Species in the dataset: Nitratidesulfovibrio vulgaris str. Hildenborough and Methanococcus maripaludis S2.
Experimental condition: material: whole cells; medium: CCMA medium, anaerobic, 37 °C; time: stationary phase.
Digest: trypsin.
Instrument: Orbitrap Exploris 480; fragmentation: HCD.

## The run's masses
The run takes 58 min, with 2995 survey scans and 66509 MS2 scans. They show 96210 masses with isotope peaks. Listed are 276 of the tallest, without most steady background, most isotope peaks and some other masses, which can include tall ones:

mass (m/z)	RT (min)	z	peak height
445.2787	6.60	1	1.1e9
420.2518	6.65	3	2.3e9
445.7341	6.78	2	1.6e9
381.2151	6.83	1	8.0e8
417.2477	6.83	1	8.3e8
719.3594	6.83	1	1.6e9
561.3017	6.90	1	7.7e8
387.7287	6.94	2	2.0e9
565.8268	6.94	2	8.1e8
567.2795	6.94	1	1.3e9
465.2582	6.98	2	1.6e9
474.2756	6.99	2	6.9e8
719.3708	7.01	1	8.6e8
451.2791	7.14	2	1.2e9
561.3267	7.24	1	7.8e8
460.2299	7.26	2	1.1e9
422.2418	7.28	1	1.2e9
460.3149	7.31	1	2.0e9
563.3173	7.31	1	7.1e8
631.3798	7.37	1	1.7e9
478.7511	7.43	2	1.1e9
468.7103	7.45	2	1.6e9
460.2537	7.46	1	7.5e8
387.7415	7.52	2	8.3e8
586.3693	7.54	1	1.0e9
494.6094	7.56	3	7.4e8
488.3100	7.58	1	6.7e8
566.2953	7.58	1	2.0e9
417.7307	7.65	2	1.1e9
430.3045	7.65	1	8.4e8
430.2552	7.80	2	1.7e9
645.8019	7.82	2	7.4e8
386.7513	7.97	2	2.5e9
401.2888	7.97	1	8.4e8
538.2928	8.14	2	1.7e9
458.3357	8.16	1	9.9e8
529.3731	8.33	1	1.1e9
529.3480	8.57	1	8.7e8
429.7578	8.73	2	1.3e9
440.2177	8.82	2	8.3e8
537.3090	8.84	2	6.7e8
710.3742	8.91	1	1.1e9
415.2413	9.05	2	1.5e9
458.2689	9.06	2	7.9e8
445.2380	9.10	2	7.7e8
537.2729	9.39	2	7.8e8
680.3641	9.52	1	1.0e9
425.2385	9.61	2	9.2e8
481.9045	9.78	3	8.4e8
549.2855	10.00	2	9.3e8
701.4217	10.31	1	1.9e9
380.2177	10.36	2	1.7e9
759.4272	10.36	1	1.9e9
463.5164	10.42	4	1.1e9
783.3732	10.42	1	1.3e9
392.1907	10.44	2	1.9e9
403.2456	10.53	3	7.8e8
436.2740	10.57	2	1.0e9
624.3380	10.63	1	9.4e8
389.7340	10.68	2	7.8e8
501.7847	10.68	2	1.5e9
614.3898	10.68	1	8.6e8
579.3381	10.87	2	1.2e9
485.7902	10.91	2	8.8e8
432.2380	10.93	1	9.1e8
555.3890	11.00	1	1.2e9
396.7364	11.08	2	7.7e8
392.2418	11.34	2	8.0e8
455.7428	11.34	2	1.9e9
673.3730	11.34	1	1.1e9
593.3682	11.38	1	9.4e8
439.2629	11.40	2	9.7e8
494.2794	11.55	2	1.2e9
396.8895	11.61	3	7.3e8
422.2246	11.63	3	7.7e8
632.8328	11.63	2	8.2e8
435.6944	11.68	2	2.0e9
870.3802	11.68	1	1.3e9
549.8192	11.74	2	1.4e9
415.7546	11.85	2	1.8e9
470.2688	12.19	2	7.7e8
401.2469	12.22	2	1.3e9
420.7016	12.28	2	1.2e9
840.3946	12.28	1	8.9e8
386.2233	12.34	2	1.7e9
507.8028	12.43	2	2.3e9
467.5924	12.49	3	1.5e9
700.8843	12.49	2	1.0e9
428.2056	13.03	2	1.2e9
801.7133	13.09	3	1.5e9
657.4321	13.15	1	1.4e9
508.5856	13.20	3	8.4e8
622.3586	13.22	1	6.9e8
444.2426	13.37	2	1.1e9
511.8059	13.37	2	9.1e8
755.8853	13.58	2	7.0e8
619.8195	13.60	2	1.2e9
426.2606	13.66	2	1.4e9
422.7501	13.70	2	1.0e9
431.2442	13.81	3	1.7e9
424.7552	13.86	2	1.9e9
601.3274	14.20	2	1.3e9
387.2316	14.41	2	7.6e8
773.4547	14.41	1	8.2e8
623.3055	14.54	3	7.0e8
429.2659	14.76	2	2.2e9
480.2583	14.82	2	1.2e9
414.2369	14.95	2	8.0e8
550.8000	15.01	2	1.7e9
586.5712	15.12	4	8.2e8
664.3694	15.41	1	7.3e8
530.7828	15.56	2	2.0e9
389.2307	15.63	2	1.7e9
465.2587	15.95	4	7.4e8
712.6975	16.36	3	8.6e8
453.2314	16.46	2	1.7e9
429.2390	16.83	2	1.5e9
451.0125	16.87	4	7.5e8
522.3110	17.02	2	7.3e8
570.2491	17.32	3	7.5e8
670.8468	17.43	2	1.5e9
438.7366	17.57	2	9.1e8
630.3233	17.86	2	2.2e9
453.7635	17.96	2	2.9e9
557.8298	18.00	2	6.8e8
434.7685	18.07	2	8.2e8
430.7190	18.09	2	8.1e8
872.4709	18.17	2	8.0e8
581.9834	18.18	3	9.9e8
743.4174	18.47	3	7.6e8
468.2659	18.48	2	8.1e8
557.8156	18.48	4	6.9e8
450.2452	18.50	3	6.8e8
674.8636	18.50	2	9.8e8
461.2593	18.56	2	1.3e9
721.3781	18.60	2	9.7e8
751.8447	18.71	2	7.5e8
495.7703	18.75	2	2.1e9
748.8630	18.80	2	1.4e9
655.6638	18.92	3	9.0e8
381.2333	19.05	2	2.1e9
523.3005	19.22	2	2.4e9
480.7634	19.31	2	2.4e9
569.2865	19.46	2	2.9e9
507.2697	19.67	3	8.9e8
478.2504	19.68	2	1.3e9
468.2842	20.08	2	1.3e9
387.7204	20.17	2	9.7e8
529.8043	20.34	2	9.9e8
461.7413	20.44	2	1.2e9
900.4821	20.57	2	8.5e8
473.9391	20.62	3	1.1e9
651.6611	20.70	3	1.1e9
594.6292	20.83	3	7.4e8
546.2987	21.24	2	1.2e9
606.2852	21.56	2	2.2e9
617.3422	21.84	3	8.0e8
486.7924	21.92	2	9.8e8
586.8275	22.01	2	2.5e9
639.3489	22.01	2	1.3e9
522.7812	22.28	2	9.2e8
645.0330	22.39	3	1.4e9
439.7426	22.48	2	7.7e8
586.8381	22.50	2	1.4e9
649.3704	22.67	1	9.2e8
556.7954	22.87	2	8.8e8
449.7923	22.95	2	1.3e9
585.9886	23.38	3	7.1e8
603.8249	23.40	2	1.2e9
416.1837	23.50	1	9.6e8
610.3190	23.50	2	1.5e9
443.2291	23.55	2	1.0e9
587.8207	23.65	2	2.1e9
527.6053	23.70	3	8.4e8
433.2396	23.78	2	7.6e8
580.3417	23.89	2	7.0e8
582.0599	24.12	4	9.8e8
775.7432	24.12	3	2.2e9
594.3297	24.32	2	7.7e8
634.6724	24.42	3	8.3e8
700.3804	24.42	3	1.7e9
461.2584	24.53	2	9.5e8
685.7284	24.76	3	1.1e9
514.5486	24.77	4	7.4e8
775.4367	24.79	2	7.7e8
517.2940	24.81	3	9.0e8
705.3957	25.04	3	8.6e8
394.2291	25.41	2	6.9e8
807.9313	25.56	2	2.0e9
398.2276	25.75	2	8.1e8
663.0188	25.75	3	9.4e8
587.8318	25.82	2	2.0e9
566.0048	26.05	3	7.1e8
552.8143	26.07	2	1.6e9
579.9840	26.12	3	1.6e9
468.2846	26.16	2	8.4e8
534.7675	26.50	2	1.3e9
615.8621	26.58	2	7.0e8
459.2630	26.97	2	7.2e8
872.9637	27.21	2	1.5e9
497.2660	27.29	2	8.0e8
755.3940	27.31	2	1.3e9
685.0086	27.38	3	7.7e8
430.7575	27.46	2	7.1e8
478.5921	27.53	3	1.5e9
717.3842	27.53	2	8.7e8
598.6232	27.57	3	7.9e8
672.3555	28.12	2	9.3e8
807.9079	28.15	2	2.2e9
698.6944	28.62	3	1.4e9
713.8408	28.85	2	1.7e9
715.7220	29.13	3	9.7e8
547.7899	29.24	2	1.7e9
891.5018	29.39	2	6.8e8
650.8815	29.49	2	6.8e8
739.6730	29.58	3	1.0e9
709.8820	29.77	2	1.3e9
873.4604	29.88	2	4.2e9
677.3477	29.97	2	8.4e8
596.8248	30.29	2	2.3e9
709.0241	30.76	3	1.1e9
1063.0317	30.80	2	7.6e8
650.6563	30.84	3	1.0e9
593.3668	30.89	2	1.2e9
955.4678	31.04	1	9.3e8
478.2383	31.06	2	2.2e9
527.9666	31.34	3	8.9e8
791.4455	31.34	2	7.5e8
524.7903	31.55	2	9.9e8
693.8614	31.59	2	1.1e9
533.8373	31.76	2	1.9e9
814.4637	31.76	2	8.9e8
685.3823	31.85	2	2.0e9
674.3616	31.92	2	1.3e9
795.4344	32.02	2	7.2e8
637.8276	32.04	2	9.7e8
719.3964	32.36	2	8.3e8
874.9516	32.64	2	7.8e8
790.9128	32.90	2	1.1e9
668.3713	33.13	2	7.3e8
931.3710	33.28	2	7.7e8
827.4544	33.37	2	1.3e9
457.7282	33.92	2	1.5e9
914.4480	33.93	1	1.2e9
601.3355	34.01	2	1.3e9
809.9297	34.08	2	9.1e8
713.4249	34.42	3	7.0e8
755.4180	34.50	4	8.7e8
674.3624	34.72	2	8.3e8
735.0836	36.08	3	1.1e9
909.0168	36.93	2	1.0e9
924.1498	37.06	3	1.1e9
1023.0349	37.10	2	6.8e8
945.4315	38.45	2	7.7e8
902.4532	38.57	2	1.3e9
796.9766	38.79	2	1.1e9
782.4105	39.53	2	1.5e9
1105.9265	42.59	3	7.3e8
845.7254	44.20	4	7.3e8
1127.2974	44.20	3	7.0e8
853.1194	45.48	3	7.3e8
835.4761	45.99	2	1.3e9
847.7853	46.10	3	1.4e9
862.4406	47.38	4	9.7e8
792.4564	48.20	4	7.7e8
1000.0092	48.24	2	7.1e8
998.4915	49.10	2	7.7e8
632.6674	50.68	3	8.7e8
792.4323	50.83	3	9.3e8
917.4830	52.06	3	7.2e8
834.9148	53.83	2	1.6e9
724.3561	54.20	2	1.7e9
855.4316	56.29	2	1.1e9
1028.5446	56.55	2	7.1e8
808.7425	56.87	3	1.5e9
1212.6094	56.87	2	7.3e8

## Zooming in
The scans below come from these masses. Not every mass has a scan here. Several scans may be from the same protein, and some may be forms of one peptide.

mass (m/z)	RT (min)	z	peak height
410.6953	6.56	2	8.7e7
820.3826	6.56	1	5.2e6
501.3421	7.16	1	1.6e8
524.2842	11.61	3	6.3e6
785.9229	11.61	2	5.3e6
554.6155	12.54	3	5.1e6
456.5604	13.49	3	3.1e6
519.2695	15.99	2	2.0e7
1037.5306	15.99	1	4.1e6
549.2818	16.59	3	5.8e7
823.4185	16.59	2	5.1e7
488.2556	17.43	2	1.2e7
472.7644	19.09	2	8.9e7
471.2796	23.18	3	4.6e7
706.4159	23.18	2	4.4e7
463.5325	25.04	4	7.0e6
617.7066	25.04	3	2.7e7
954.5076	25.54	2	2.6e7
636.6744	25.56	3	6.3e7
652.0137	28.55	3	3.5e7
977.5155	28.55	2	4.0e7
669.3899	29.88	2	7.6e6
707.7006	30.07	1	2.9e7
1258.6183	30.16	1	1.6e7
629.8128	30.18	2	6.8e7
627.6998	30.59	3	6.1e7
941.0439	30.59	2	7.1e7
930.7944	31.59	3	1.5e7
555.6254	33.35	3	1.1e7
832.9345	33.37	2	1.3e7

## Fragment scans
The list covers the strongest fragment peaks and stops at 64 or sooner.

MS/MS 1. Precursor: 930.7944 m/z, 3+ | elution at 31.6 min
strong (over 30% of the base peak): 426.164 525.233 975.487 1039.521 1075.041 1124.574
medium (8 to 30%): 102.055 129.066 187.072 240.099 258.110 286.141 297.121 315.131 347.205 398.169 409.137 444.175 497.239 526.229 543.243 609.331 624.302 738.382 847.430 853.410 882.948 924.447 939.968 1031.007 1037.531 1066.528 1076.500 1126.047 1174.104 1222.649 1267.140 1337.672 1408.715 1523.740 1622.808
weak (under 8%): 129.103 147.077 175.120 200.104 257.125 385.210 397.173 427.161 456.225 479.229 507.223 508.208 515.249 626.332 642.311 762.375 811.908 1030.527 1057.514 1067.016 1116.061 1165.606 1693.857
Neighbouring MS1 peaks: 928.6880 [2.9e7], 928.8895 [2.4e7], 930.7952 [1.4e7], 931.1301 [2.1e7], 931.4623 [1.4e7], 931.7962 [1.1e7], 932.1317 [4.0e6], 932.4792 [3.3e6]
Best match: EQGEVVAQANAAVDADGKLADEYVTAR
Assignment confidence: 0.99
Annotation:
ion	m/z
a1	102.055
y1	175.120
internal GE	187.072
internal AQ	200.104
b2-H2O	240.099
internal ANA	257.125
b2	258.110
internal GEV	286.141
b3-H2O	297.121
b3	315.131
y3	347.205
internal GEVV	385.210
b4-H2O	426.164
b4	444.175
a5	515.249
b5-H2O	525.233
b5	543.243
b6-H2O	624.302
b6	642.311
y6	738.382
y14 2+	762.375
y15 2+	811.908
y16 2+	847.430
y7	853.410
y17 2+	882.948
y8	924.447
y18 2+	939.968
y19 2+	975.487
y20-NH3 2+	1031.007
y9	1037.531
y20 2+	1039.521
y21-NH3 2+	1066.528
y21 2+	1075.041
y22-NH3 2+	1116.061
y22 2+	1124.574
y23 2+	1174.104
y11	1222.649
y25 2+	1267.140
y12	1337.672
y13	1408.715
y14	1523.740
y15	1622.808
y16	1693.857

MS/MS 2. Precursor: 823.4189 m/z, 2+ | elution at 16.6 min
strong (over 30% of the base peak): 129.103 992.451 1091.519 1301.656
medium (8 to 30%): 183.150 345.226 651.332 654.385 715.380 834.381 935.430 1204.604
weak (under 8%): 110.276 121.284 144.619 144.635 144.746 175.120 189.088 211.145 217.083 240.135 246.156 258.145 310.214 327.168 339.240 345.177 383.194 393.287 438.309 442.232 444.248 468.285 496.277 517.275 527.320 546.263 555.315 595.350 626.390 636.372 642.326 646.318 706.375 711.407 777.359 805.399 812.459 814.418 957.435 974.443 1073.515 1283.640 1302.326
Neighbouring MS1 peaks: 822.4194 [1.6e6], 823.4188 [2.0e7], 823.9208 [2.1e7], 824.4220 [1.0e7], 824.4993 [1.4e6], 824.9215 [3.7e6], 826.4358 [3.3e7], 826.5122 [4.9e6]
Best match: SEKPIVGTGMEGDVAR
Assignment confidence: 0.99
Annotation:
ion	m/z
y1	175.120
internal PI-CO	183.150
a2	189.088
internal PI	211.145
b2	217.083
internal EK-H2O	240.135
y2	246.156
internal EK	258.145
internal PIV	310.214
b3-H2O	327.168
internal KPI	339.240
b3	345.177
y3	345.226
internal KPIV	438.309
b4	442.232
internal EKPI	468.285
y5	517.275
a5	527.320
y11 2+	546.263
b5	555.315
a6	626.390
b6-H2O	636.372
y13-H2O 2+	642.326
y6	646.318
y13 2+	651.332
b6	654.385
y14-H2O 2+	706.375
b7	711.407
y14 2+	715.380
y7	777.359
b8	812.459
precursor-H2O 2+	814.418
y8	834.381
y9	935.430
y10-H2O	974.443
y10	992.451
y11-H2O	1073.515
y11	1091.519
y12	1204.604
y13-H2O	1283.640
y13	1301.656

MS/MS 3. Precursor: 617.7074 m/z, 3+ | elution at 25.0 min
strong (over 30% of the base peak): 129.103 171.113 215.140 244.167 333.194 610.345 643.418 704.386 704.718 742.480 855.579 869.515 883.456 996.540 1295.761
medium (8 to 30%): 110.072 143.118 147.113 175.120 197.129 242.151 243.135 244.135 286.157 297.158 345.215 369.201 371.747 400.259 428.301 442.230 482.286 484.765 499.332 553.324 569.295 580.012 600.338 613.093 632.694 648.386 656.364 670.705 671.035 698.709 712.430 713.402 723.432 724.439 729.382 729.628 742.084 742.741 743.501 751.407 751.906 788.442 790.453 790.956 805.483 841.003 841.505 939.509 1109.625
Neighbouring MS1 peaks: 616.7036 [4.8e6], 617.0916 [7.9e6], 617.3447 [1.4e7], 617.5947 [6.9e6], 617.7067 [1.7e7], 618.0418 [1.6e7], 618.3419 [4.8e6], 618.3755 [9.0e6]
Best match: IGASVKPDDILVGKITPK
Assignment confidence: 0.99
Annotation:
ion	m/z
y1-H2O	129.103
a2	143.118
y1	147.113
b2	171.113
internal IT-H2O	197.129
internal IT	215.140
b3	242.151
y2	244.167
y3	345.215
y7 2+	371.747
internal GKIT	400.259
b9 2+	442.230
y17 3+	580.012
y6	643.418
y12 2+	648.386
y13 2+	712.430
y7	742.480
b8-NH3	751.407
y15 2+	805.483
y16 2+	841.003
y16 2+ M+1	841.505
y17 2+	869.515
b9	883.456
b10	996.540
b11	1109.625
y12	1295.761

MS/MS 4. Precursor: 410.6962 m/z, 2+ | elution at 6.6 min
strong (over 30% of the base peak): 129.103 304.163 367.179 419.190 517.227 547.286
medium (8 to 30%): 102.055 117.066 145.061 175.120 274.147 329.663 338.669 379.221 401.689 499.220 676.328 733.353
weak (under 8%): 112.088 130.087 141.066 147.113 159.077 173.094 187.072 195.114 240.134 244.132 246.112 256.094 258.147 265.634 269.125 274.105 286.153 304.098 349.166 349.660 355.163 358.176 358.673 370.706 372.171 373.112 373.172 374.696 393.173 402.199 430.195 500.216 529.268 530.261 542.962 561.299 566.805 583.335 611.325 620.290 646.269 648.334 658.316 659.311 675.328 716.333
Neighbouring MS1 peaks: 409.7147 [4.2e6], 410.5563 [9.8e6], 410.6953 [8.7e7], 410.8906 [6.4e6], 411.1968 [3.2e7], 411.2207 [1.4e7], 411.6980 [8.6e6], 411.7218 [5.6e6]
Best match: SGEKDER
Assignment confidence: 0.99
Annotation:
ion	m/z
imm E	102.055
imm R-NH3	112.088
a2	117.066
b2	145.061
internal GE-CO	159.077
y1	175.120
internal GE	187.072
internal EK-H2O	240.134
internal KD	244.132
a3	246.112
b3-H2O	256.094
internal EK	258.147
y4-NH3 2+	265.634
b3	274.105
y4 2+	274.147
y2-H2O	286.153
y2	304.163
y5-H2O 2+	329.663
y5 2+	338.669
internal EKD-H2O	355.163
y6-H2O 2+	358.176
y6 2+	367.179
internal EKD	373.172
precursor-H2O 2+	401.689
b4	402.199
y3	419.190
internal GEKD	430.195
b5-H2O	499.220
b5	517.227
y4-NH3	530.261
y4	547.286
b6	646.269
y5-H2O	658.316
y5	676.328
y6	733.353

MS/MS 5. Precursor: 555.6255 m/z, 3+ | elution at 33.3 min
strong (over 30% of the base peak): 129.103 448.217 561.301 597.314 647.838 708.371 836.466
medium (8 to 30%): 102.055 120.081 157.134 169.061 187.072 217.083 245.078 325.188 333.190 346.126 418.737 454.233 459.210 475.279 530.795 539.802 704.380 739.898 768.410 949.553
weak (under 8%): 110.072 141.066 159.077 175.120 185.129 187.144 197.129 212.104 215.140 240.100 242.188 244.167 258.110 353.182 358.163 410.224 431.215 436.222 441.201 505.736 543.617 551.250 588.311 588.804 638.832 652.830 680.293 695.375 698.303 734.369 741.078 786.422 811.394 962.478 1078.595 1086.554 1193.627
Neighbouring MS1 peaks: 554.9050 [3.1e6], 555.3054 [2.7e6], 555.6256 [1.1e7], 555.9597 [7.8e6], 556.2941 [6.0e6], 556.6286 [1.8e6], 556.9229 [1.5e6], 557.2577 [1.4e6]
Best match: EGALTDEIKFLDASR
Assignment confidence: 0.99
Annotation:
ion	m/z
a1	102.055
imm F	120.081
internal AL-CO	157.134
a2	159.077
b2-H2O	169.061
y1	175.120
internal AL	185.129
b2	187.072
internal LT-CO	187.144
internal LT-H2O	197.129
internal LT	215.140
internal TD	217.083
b3-H2O	240.100
internal IK	242.188
internal DE	245.078
b3	258.110
y3	333.190
internal TDE	346.126
b4-H2O	353.182
internal DEI	358.163
y7-NH3 2+	410.224
y7 2+	418.737
y4	448.217
b5-H2O	454.233
internal LTDE	459.210
y8 2+	475.279
y9-H2O 2+	530.795
y9 2+	539.802
y5	561.301
y10-H2O 2+	588.311
y10-NH3 2+	588.804
y10 2+	597.314
y11-H2O 2+	638.832
y11 2+	647.838
y12-H2O 2+	695.375
b7-H2O	698.303
y12 2+	704.380
y6	708.371
y13 2+	739.898
y14 2+	768.410
b8-H2O	811.394
y7	836.466
y8	949.553
y9	1078.595
b10-H2O	1086.554
y10	1193.627

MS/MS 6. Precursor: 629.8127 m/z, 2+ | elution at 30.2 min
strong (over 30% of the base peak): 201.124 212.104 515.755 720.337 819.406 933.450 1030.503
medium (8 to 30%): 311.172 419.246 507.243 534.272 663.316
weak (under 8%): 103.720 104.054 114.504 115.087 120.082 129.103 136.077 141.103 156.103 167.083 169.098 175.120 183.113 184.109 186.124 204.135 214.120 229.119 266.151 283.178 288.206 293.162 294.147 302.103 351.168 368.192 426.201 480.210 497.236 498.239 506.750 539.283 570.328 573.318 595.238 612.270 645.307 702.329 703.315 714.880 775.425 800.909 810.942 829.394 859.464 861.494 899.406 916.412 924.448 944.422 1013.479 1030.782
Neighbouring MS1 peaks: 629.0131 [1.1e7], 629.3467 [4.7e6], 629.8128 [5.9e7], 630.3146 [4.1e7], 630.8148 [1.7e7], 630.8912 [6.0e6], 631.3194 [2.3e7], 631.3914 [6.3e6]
Best match: DIPNVGEDMLR
Assignment confidence: 0.99
Annotation:
ion	m/z
imm M	104.054
y1	175.120
internal PN-CO	184.109
internal NV-CO	186.124
a2	201.124
internal PN	212.104
internal NV	214.120
b2	229.119
y2	288.206
internal PNV	311.172
internal PNVG	368.192
y3	419.246
internal PNVGE	497.236
y9-H2O 2+	506.750
y9-NH3 2+	507.243
y9 2+	515.755
y4	534.272
b5	539.283
y5-H2O	645.307
y5	663.316
y6-H2O	702.329
y6-NH3	703.315
y6	720.337
y7	819.406
y8	933.450
y9-NH3	1013.479
y9	1030.503

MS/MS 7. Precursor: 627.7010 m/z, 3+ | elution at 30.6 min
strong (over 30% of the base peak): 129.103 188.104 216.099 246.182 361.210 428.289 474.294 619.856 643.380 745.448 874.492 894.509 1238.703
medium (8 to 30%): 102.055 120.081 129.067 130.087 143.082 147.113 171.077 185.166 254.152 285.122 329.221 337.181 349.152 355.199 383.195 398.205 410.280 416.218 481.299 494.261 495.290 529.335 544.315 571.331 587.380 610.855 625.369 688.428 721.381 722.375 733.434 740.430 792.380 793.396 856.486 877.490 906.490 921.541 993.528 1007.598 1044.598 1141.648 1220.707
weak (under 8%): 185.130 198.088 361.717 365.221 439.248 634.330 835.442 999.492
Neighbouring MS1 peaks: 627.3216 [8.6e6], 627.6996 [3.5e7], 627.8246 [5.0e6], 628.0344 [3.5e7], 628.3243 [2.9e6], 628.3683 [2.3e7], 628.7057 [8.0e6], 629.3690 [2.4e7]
Best match: NTSLKVPPGIEGTIIDVK
Assignment confidence: 0.99
Annotation:
ion	m/z
imm E	102.055
y1-H2O	129.103
y1-NH3	130.087
y1	147.113
a2	188.104
b2-H2O	198.088
b2	216.099
y2	246.182
b3-H2O	285.122
internal SLK	329.221
y3	361.210
b7-H2O 2+	361.717
internal PPGI	365.221
b4-H2O	398.205
b4	416.218
internal SLKV	428.289
b9-NH3 2+	439.248
y4	474.294
internal PPGIE	494.261
b10-H2O 2+	495.290
b5	544.315
y11 2+	571.331
y5	587.380
y12-H2O 2+	610.855
y12 2+	619.856
b6-H2O	625.369
b6	643.380
y6	688.428
y14 2+	733.434
b7	740.430
y7	745.448
y8-H2O	856.486
y8	874.492
b9-NH3	877.490
b9	894.509
b10	1007.598
y10	1044.598
y11	1141.648
y12	1238.703

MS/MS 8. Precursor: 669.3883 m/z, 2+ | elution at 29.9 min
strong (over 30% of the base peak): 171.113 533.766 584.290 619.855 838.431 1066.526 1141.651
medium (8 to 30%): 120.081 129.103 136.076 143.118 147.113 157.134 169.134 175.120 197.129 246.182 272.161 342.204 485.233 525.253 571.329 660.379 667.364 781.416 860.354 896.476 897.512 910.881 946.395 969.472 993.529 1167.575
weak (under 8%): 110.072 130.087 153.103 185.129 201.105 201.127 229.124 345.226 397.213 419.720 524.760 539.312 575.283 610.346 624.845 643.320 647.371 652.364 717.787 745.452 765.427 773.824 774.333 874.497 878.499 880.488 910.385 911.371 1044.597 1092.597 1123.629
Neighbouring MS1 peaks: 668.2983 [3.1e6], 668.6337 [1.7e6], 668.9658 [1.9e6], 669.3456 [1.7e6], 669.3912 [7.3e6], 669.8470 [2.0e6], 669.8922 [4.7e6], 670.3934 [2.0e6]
Compared with scan 7, the neutral mass is about 543.32 Da lighter. The peaks in common include scan 7's y1, y2, y7, y8, y10, y11, y11 2+ and y12 2+.
Best match: VPPGIEGTIIDVK
Assignment confidence: 0.99
Annotation:
ion	m/z
y1-H2O	129.103
y1-NH3	130.087
y1	147.113
a2	169.134
b2	197.129
y2	246.182
internal GTI	272.161
internal IID	342.204
internal PGIE	397.213
y11 2+	571.329
y12 2+	619.855
precursor-H2O 2+	660.379
y7	745.452
y8	874.497
y10	1044.597
b11	1092.597
y11	1141.651

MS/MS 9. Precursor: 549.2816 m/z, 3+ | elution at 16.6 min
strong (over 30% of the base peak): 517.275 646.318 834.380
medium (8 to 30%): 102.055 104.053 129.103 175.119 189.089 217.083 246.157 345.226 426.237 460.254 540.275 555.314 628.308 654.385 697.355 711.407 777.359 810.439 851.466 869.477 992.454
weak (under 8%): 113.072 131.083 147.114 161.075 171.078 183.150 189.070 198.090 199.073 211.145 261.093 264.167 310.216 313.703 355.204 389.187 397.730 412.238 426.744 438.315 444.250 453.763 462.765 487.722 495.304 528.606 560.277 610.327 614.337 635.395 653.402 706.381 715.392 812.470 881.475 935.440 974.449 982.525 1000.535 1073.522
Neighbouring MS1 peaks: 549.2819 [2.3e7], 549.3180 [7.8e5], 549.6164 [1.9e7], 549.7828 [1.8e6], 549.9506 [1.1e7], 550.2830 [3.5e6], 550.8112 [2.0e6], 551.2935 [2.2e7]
Same neutral mass as scan 2, in a different charge state and at about the same time. The peaks in common include that scan's y1, y2, y3, y5, y6, y7, y8 and y10.
Best match: SEKPIVGTGMEGDVAR
Assignment confidence: 0.99
Annotation:
ion	m/z
imm E	102.055
imm M	104.053
internal GM-CO	161.075
y1	175.119
internal PI-CO	183.150
internal GM	189.070
a2	189.089
b2-H2O	199.073
internal PI	211.145
b2	217.083
y2	246.157
internal ME	261.093
internal PIV	310.216
y3	345.226
y7 2+	389.187
b8-H2O 2+	397.730
b9-H2O 2+	426.237
y4	460.254
y10-H2O 2+	487.722
y5	517.275
b5	555.314
y6-H2O	628.308
y6	646.318
b6	654.385
y14-H2O 2+	706.381
b7	711.407
y7	777.359
y8	834.380
b9-H2O	851.466
b9	869.477
y10-H2O	974.449
y10	992.454

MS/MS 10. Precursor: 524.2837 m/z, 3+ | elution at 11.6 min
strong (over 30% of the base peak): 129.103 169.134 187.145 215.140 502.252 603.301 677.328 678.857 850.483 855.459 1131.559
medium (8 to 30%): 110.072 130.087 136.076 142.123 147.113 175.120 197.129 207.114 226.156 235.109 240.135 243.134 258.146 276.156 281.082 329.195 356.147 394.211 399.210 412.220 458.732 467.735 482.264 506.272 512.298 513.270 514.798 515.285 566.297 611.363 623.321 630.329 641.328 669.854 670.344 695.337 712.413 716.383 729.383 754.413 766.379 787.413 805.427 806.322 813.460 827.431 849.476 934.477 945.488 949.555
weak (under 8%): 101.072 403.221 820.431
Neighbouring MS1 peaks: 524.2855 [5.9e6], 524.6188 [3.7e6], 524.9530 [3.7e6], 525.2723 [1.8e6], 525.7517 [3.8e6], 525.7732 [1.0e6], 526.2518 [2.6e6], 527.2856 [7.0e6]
Best match: ITPKGETQLTPEEK
Assignment confidence: 0.99
Annotation:
ion	m/z
imm Q	101.072
y1-H2O	129.103
y1-NH3	130.087
y1	147.113
a2	187.145
b2-H2O	197.129
b2	215.140
internal PK	226.156
y2-H2O	258.146
y2	276.156
internal PEE	356.147
internal PKGE	412.220
y4	502.252
internal PKGET	513.270
y5	603.301
y11 2+	630.329
internal PKGETQ	641.328
y12-H2O 2+	669.854
y12-NH3 2+	670.344
y12 2+	678.857
y6	716.383
y13 2+	729.383
b8	855.459
y8	945.488
y10	1131.559

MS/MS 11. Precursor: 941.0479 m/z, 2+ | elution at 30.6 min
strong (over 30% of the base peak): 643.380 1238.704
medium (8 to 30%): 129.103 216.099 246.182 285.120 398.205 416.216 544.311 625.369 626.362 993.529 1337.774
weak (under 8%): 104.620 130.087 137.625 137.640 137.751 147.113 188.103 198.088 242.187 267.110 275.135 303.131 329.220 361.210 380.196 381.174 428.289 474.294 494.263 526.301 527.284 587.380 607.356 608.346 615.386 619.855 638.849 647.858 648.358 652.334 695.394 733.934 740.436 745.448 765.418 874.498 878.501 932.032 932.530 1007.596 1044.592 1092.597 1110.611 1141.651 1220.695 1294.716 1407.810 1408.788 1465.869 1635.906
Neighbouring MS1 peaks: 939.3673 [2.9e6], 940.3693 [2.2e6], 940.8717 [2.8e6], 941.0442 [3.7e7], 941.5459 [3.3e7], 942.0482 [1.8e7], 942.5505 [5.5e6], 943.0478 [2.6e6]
The same neutral mass as scan 7, in a different charge state and at about the same time. The peaks in common include that scan's y4, y5, y7, y8, y10, y11, y12 and y12 2+.
Best match: NTSLKVPPGIEGTIIDVK
Assignment confidence: 0.99
Annotation:
ion	m/z
y1-H2O	129.103
y1-NH3	130.087
y1	147.113
a2	188.103
b2-H2O	198.088
b2	216.099
internal LK	242.187
y2	246.182
a3	275.135
b3-H2O	285.120
b3	303.131
internal SLK	329.220
y3	361.210
b4-H2O	398.205
b4	416.216
internal SLKV	428.289
y4	474.294
internal PPGIE	494.263
b5-H2O	526.301
b5-NH3	527.284
b5	544.311
y5	587.380
a6	615.386
y12 2+	619.855
b6-H2O	625.369
b13-H2O 2+	638.849
b6	643.380
b13 2+	647.858
b13 2+ M+1	648.358
b14-H2O 2+	695.394
b7	740.436
y7	745.448
y8	874.498
precursor-H2O 2+	932.032
precursor-NH3 2+	932.530
b10	1007.596
y10	1044.592
y11	1141.651
y12-H2O	1220.695
y12	1238.704
b13	1294.716
y13	1337.774
y14	1465.869
b16	1635.906

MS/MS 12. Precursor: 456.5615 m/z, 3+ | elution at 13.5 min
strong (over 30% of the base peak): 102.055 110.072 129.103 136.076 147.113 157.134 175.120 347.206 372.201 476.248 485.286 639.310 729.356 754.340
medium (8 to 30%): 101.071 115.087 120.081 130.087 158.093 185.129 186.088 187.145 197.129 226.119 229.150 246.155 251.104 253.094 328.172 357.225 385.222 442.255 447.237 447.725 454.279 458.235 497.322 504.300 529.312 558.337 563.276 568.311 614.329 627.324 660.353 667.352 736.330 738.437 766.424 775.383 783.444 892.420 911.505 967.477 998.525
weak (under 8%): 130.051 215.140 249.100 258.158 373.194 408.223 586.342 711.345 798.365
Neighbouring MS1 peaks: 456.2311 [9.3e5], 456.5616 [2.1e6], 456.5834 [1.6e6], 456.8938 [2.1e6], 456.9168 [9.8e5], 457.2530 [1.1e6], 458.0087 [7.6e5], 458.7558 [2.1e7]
Best match: TRNIEDYETAR
Assignment confidence: 0.99
Annotation:
ion	m/z
imm E	102.055
imm Y	136.076
y1-NH3	158.093
y1	175.120
y2	246.155
b2	258.158
y3	347.206
b3	372.201
y4-H2O	458.235
y4	476.248
b4	485.286
b5	614.329
y5	639.310
b6-H2O	711.345
b6	729.356
y6-H2O	736.330
y6	754.340
b7	892.420
Another precursor seems to contribute: ALNASGATEVHVAK [z=3] - y1 147.113, b2 185.129, y4 454.279, y7 783.444, y9 911.505, y10 998.525

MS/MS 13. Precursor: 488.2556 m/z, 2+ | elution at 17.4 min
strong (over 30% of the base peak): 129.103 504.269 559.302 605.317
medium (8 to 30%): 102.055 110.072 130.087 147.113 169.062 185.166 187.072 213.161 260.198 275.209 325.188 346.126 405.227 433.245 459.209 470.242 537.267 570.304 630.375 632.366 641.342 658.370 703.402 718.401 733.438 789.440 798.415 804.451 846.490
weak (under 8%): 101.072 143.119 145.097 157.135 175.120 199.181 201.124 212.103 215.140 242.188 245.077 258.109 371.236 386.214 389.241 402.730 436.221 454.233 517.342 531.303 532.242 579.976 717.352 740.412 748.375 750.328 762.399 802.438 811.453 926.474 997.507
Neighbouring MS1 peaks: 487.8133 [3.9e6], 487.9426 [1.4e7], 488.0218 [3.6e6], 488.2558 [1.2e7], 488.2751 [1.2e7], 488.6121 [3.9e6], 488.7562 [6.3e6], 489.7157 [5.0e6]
Relative to scan 5, this peptide measures about 689.36 Da lighter. The peaks in common include that scan's b2 and b3. Shifted by that mass: scan 5's y7 to 147.113 (y1 here), y8 to 260.198 (y2 here), y9 to 389.241 (y3 here), y10 to 504.269 (y4 here).
Best match: EGALTDEIK
Assignment confidence: 0.99
Annotation:
ion	m/z
a1	102.055
y1-H2O	129.103
y1-NH3	130.087
y1	147.113
b2-H2O	169.062
b2	187.072
y2-H2O	242.188
b3	258.109
y2	260.198
internal TDE	346.126
y7-H2O 2+	386.214
y3	389.241
b5-H2O	454.233
internal LTDE	459.209
y4	504.269
y5	605.317
y6	718.401
y7	789.440

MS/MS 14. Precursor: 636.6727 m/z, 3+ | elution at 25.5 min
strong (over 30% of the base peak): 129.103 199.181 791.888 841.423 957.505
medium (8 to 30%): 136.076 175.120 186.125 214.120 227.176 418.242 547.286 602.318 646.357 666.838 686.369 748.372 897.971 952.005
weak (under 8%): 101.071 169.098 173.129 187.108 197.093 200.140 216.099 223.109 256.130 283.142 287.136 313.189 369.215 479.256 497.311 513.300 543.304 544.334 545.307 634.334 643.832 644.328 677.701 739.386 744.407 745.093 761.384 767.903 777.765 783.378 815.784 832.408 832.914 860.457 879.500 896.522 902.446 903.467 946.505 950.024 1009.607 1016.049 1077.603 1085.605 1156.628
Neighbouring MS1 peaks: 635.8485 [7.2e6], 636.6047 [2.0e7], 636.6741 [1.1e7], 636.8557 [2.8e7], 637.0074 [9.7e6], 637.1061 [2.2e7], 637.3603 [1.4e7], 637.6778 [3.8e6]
Best match: IIVSYENGLYPDRGGVR
Assignment confidence: 0.99
Annotation:
ion	m/z
imm Y	136.076
internal VS-H2O	169.098
y1	175.120
internal VS	187.108
a2	199.181
b2	227.176
y5	544.334
y11 2+	602.318
y12 2+	666.838
y7-NH3	739.386
y13 2+	748.372
y14-NH3 2+	783.378
y14 2+	791.888
y15-NH3 2+	832.914
y15 2+	841.423
y16 2+	897.971
y8-NH3	902.446
Another precursor seems to contribute: VNVSIKPSALYSQAKPVDVEGSVR [z=4] - b2 214.120, b3 313.189, y4 418.242, y5 547.286, y6 646.357, y7 761.384, y8 860.457, b9 896.522, y9 957.505, b10 1009.607, y10 1085.605

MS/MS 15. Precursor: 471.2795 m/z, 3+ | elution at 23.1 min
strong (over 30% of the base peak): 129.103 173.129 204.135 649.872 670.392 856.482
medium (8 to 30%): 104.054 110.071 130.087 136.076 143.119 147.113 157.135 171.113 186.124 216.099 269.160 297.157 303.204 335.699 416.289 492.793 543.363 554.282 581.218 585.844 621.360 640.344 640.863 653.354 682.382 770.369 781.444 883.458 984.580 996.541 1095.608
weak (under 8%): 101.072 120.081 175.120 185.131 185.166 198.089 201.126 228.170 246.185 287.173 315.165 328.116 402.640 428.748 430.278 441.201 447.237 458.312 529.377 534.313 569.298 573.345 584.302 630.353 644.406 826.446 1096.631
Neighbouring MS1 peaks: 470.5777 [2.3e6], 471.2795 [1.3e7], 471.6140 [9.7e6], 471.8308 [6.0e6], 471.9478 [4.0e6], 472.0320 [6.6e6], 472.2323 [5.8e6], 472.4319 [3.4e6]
Against scan 3, the neutral mass is about 439.28 Da lighter. Shared peaks include that scan's b2, b9, b10 and y1. Moved by the same mass, divided by the ion's charge: that scan's y6 to 204.135 (y2 here), y7 to 303.204 (y3 here), y12 to 856.482 (y8 here), y12 2+ to 428.748 (y8 2+ here), y13 2+ to 492.793 (y9 2+ here).
Best match: IGASVKPDDILVGK
Assignment confidence: 0.99
Annotation:
ion	m/z
y1-H2O	129.103
y1-NH3	130.087
a2	143.119
y1	147.113
b2	171.113
y2-H2O	186.124
internal GAS-H2O	198.089
y2	204.135
internal GAS	216.099
internal VK	228.170
y3	303.204
internal GASV	315.165
internal PDD	328.116
y4	416.289
y8 2+	428.748
internal PDDI	441.201
y9 2+	492.793
y5	529.377
internal PDDIL	554.282
y11 2+	585.844
y12 2+	621.360
y13-H2O 2+	640.863
y6	644.406
y13 2+	649.872
internal PDDILV	653.354
y8	856.482
b9	883.458
y9	984.580
b10	996.541

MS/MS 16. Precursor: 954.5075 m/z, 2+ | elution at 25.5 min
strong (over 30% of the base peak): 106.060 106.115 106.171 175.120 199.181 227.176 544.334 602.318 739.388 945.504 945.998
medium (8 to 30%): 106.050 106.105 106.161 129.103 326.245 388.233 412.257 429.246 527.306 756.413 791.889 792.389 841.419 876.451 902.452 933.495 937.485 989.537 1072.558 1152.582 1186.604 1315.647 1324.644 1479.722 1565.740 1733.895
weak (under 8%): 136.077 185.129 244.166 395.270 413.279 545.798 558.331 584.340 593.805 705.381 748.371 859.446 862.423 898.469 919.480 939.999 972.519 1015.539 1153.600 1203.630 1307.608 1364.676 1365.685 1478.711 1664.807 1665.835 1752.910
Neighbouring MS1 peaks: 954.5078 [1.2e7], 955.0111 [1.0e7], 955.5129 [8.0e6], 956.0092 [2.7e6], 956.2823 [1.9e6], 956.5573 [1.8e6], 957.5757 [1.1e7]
Same neutral mass as scan 14, in a different charge state and at about the same time. Shared peaks include scan 14's b2, y1, y5, y11 2+, y13 2+, y14 2+ and y15 2+.
Best match: IIVSYENGLYPDRGGVR
Assignment confidence: 0.99
Annotation:
ion	m/z
imm Y	136.077
y1	175.120
a2	199.181
b2	227.176
b3	326.245
y4	388.233
b4-H2O	395.270
b4	413.279
y5-NH3	527.306
y5	544.334
b5-H2O	558.331
y11-NH3 2+	593.805
y11 2+	602.318
b6	705.381
y7-NH3	739.388
y13 2+	748.371
y7	756.413
y14 2+	791.889
y14 2+ M+1	792.389
y15 2+	841.419
b8	876.451
y8-NH3	902.452
y8	919.480
precursor-H2O 2+	945.504
precursor-NH3 2+	945.998
b9	989.537
y9-NH3	1015.539
y10-NH3	1072.558
y11-NH3	1186.604
y11	1203.630
y12-NH3	1315.647
b12	1364.676
b12 M+1	1365.685
y13-NH3	1478.711
y13-NH3 M+1	1479.722
y14-NH3	1565.740
y15-NH3	1664.807
b16	1733.895

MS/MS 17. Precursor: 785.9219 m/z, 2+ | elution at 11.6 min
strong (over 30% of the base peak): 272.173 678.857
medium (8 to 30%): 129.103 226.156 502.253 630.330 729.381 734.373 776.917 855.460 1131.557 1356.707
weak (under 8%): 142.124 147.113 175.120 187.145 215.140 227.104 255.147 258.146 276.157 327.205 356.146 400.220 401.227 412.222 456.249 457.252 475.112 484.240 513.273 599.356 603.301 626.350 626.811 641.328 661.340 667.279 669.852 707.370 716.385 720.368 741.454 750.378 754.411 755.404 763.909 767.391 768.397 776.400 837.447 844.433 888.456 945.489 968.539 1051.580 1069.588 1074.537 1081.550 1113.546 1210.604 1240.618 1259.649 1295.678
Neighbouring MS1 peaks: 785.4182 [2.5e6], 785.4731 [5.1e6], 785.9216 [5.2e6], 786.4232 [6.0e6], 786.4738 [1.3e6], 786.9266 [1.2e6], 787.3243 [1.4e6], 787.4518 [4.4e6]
The same neutral mass as scan 10, at another charge and at about the same time. Recurring here: that scan's y4, y5, y6, y8, y10, y11 2+, y12 2+ and y13 2+.
Best match: ITPKGETQLTPEEK
Assignment confidence: 0.99
Annotation:
ion	m/z
y1-H2O	129.103
y1	147.113
a2	187.145
b2	215.140
internal PK	226.156
internal PE	227.104
y2-H2O	258.146
y2	276.157
internal TPK	327.205
internal PEE	356.146
internal PKGE	412.222
y4-H2O	484.240
y4	502.253
y5	603.301
b6	626.350
y11 2+	630.330
internal PKGETQ	641.328
y12-H2O 2+	669.852
y12 2+	678.857
y6	716.385
y13-H2O 2+	720.368
y13 2+	729.381
precursor-H2O 2+	776.917
b8-H2O	837.447
b8	855.460
y8	945.489
b9	968.539
b10-H2O	1051.580
b10	1069.588
y9	1074.537
y10-H2O	1113.546
y10	1131.557
y11	1259.649
b12	1295.678
y12	1356.707

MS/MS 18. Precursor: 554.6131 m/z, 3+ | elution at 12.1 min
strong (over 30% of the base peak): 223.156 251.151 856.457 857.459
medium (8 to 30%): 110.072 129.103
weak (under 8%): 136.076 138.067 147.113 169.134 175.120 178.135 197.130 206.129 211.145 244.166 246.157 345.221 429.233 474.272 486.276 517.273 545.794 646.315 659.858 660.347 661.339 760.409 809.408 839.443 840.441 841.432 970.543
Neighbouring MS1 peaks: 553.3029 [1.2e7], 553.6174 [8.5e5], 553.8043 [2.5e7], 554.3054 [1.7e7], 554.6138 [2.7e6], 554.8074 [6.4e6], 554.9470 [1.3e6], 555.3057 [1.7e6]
Relative to scan 2, the neutral mass is about 15.99 Da heavier. Recurring here: scan 2's y1, y2, y3, y5 and y6.
Best match: SEKPIVGTGM[Oxidation]EGDVAR
Assignment confidence: 0.90
Annotation:
ion	m/z
y1	175.120
y2	246.157
y3	345.221
y5	517.273
y6	646.315

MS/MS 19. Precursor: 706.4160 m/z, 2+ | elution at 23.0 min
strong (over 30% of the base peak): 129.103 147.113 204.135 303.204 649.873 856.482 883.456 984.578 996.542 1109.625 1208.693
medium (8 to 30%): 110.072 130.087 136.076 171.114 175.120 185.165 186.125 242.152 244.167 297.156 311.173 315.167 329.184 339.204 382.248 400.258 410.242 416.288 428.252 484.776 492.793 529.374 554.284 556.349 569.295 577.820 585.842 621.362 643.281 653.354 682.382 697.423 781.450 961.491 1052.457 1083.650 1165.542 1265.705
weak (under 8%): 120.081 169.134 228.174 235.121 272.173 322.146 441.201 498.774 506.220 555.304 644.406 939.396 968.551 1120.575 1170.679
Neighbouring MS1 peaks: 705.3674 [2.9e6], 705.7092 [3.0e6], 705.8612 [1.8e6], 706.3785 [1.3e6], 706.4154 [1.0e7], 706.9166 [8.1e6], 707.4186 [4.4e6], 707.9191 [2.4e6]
Same neutral mass as scan 15, in a different charge state and at about the same time. Recurring here: scan 15's y5, y6, y8, y9, y9 2+, y11 2+, y12 2+ and y13 2+.
Best match: IGASVKPDDILVGK
Assignment confidence: 0.99
Annotation:
ion	m/z
y1-H2O	129.103
y1-NH3	130.087
y1	147.113
b2	171.114
y2-H2O	186.125
y2	204.135
internal VK	228.174
b3	242.152
y3	303.204
b4-H2O	311.173
internal GASV	315.167
b4	329.184
a5	400.258
b5-H2O	410.242
y4	416.288
b5	428.252
internal PDDI	441.201
y9 2+	492.793
b10 2+	498.774
y5	529.374
internal PDDIL	554.284
b6	556.349
y11 2+	585.842
y12 2+	621.362
y6	644.406
y13 2+	649.873
internal PDDILV	653.354
y8	856.482
b9	883.456
a10	968.551
y9	984.578
b10	996.542
y10	1083.650
b11	1109.625
y11	1170.679
b12	1208.693
b13	1265.705

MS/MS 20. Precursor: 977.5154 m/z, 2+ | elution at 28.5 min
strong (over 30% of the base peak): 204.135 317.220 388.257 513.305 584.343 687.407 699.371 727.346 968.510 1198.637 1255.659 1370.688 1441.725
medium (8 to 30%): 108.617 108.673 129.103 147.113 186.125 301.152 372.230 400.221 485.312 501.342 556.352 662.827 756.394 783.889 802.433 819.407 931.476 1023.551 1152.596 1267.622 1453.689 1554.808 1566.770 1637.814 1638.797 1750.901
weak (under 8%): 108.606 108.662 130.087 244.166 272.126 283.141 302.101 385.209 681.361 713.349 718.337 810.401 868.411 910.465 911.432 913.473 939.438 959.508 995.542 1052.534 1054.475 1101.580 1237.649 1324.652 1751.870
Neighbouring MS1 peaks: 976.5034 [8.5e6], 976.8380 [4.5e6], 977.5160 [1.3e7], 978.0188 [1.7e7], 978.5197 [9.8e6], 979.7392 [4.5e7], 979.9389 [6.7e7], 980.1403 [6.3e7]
Best match: KGDVLADGPGIEDGELALGK
Assignment confidence: 0.99
Annotation:
ion	m/z
y1-H2O	129.103
y1-NH3	130.087
y1	147.113
b2	186.125
y2	204.135
internal GDV	272.126
b3-H2O	283.141
b3	301.152
internal EDG	302.101
y3	317.220
internal GDVL	385.209
y4	388.257
b4	400.221
a5	485.312
y5	501.342
b5	513.305
a6	556.352
b6	584.343
b14 2+	662.827
b7-H2O	681.361
y7	687.407
b7	699.371
b15-H2O 2+	718.337
b15 2+	727.346
b8	756.394
b16 2+	783.889
y8	802.433
b17-H2O 2+	810.401
b17 2+	819.407
b10	910.465
y19 2+	913.473
y9	931.476
precursor-H2O 2+	968.510
b11	1023.551
y11	1101.580
b12	1152.596
y12	1198.637
y13-H2O	1237.649
y13	1255.659
b13	1267.622
b14	1324.652
y14	1370.688
y15	1441.725
b15	1453.689
y16	1554.808
b16	1566.770
b17	1637.814
b18	1750.901
y18-NH3	1751.870

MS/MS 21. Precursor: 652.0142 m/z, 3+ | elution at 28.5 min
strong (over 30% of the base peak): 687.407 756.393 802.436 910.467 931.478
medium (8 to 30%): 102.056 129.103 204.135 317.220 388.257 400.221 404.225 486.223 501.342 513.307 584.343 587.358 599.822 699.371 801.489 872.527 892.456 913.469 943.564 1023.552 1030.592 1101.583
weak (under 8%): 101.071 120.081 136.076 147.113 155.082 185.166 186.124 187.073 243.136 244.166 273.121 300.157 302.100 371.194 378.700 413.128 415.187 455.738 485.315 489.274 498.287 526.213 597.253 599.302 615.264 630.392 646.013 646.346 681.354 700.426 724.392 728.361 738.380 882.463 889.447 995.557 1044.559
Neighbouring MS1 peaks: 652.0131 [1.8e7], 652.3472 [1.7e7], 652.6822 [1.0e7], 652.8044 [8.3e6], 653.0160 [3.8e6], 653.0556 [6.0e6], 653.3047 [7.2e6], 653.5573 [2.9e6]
Same neutral mass as scan 20, at another charge and at about the same time. Recurring here: scan 20's y3, y4, y5, y7, y8, y9, y11 and y19 2+.
Best match: KGDVLADGPGIEDGELALGK
Assignment confidence: 0.99
Annotation:
ion	m/z
imm E	102.056
y1-H2O	129.103
y1	147.113
internal GP	155.082
b2	186.124
internal AD	187.073
y2	204.135
internal IE	243.136
internal LAD	300.157
internal EDG	302.100
y3	317.220
internal GELA	371.194
b8 2+	378.700
y4	388.257
b4	400.221
internal GIED	415.187
b10 2+	455.738
y5	501.342
b5	513.307
b6	584.343
y12 2+	599.822
precursor-H2O 3+	646.013
precursor-H2O 3+ M+1	646.346
b7-H2O	681.354
y7	687.407
b7	699.371
b8-H2O	738.380
b8	756.393
y8	802.436
b10-H2O	892.456
b10	910.467
y19 2+	913.469
y9	931.478
a11	995.557
b11	1023.552
y10	1044.559
y11	1101.583

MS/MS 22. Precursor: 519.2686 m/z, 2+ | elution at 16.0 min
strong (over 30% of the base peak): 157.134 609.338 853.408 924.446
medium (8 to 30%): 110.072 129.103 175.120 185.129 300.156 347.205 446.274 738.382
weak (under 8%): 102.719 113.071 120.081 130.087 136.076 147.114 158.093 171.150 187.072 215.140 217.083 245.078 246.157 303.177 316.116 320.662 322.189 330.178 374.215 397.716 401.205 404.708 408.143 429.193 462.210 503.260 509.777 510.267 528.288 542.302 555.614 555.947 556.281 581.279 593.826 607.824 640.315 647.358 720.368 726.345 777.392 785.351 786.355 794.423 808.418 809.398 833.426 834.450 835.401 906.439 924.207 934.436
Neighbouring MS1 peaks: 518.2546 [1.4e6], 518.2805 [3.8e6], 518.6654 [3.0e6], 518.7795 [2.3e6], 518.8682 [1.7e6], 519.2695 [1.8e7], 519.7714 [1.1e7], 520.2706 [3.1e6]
Compared with scan 1, this peptide measures about 1752.84 Da lighter. Recurring here: scan 1's y1, y3, y6, y7 and y8.
Best match: LADEYVTAR
Assignment confidence: 0.99
Annotation:
ion	m/z
imm Y	136.076
a2	157.134
y1-NH3	158.093
y1	175.120
b2	185.129
internal AD	187.072
internal DE-CO	217.083
internal DE	245.078
y2	246.157
b3	300.156
internal ADE	316.116
y3-NH3	330.178
y3	347.205
internal DEY	408.143
y4	446.274
precursor-H2O 2+	510.267
y5	609.338
y6-H2O	720.368
y6	738.382
y7-H2O	835.401
y7	853.408
y8-H2O	906.439
y8	924.446
Another precursor seems to contribute: ARTALDRDALMHTETVPAHEAAGR [z=5] - y3 303.177, y4 374.215, y5 503.260, y6 640.315

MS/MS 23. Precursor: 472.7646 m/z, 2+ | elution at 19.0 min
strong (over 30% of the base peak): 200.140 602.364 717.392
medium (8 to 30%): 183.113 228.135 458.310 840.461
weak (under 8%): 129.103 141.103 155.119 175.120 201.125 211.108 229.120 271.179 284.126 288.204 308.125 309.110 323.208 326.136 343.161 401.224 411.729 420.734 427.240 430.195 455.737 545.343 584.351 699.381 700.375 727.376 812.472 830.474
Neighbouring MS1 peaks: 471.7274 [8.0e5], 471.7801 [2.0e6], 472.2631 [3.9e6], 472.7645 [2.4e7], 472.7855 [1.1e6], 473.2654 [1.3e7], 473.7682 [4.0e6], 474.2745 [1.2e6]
Best match: NLDGSGIIR
Assignment confidence: 0.99
Annotation:
ion	m/z
y1	175.120
a2	200.140
internal LD-CO	201.125
b2-NH3	211.108
b2	228.135
internal LD	229.120
y2-NH3	271.179
y2	288.204
b3-NH3	326.136
b3	343.161
y4	458.310
y5	545.343
y6-H2O	584.351
y6	602.364
y7-H2O	699.381
y7	717.392
y8-H2O	812.472
y8	830.474

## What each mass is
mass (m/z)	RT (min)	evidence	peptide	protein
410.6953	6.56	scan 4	SGEKDER	rpoB
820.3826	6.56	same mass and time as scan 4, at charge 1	SGEKDER	rpoB
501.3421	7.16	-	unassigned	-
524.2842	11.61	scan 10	ITPKGETQLTPEEK	rpoB
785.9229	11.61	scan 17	ITPKGETQLTPEEK	rpoB
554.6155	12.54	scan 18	SEKPIVGTGM[Oxidation]EGDVAR	rpoB
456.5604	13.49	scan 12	TRNIEDYETAR	rpoB
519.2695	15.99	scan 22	LADEYVTAR	rpoB
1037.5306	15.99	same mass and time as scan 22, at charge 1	LADEYVTAR	rpoB
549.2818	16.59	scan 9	SEKPIVGTGMEGDVAR	rpoB
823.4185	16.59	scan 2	SEKPIVGTGMEGDVAR	rpoB
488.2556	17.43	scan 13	EGALTDEIK	rpoB
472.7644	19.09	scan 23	NLDGSGIIR	rpoB
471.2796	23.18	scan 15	IGASVKPDDILVGK	rpoB
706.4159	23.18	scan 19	IGASVKPDDILVGK	rpoB
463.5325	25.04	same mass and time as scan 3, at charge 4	IGASVKPDDILVGKITPK	rpoB
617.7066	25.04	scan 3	IGASVKPDDILVGKITPK	rpoB
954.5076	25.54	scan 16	IIVSYENGLYPDRGGVR	rpoB
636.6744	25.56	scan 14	IIVSYENGLYPDRGGVR	rpoB
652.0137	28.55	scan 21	KGDVLADGPGIEDGELALGK	rpoB
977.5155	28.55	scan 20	KGDVLADGPGIEDGELALGK	rpoB
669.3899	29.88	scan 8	VPPGIEGTIIDVK	rpoB
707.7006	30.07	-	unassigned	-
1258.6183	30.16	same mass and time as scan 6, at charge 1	DIPNVGEDMLR	rpoB
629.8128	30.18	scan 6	DIPNVGEDMLR	rpoB
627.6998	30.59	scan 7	NTSLKVPPGIEGTIIDVK	rpoB
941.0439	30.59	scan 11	NTSLKVPPGIEGTIIDVK	rpoB
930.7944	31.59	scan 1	EQGEVVAQANAAVDADGKLADEYVTAR	rpoB
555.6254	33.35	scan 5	EGALTDEIKFLDASR	rpoB
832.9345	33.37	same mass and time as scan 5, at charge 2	EGALTDEIKFLDASR	rpoB

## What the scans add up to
- Scans 1, 2, 3, 4, 5, 6, 7, 8, 9, 10, 11, 12, 13, 14, 15, 16, 17, 18, 19, 20, 21, 22 and 23: 16 peptides of DNA-directed RNA polymerase subunit beta (rpoB, Q727C7, Nitratidesulfovibrio vulgaris). These scans cover residues 596-637, 695-710, 732-748, 778-797, 852-899, 914-931 and 937-954 of its 1372 residues.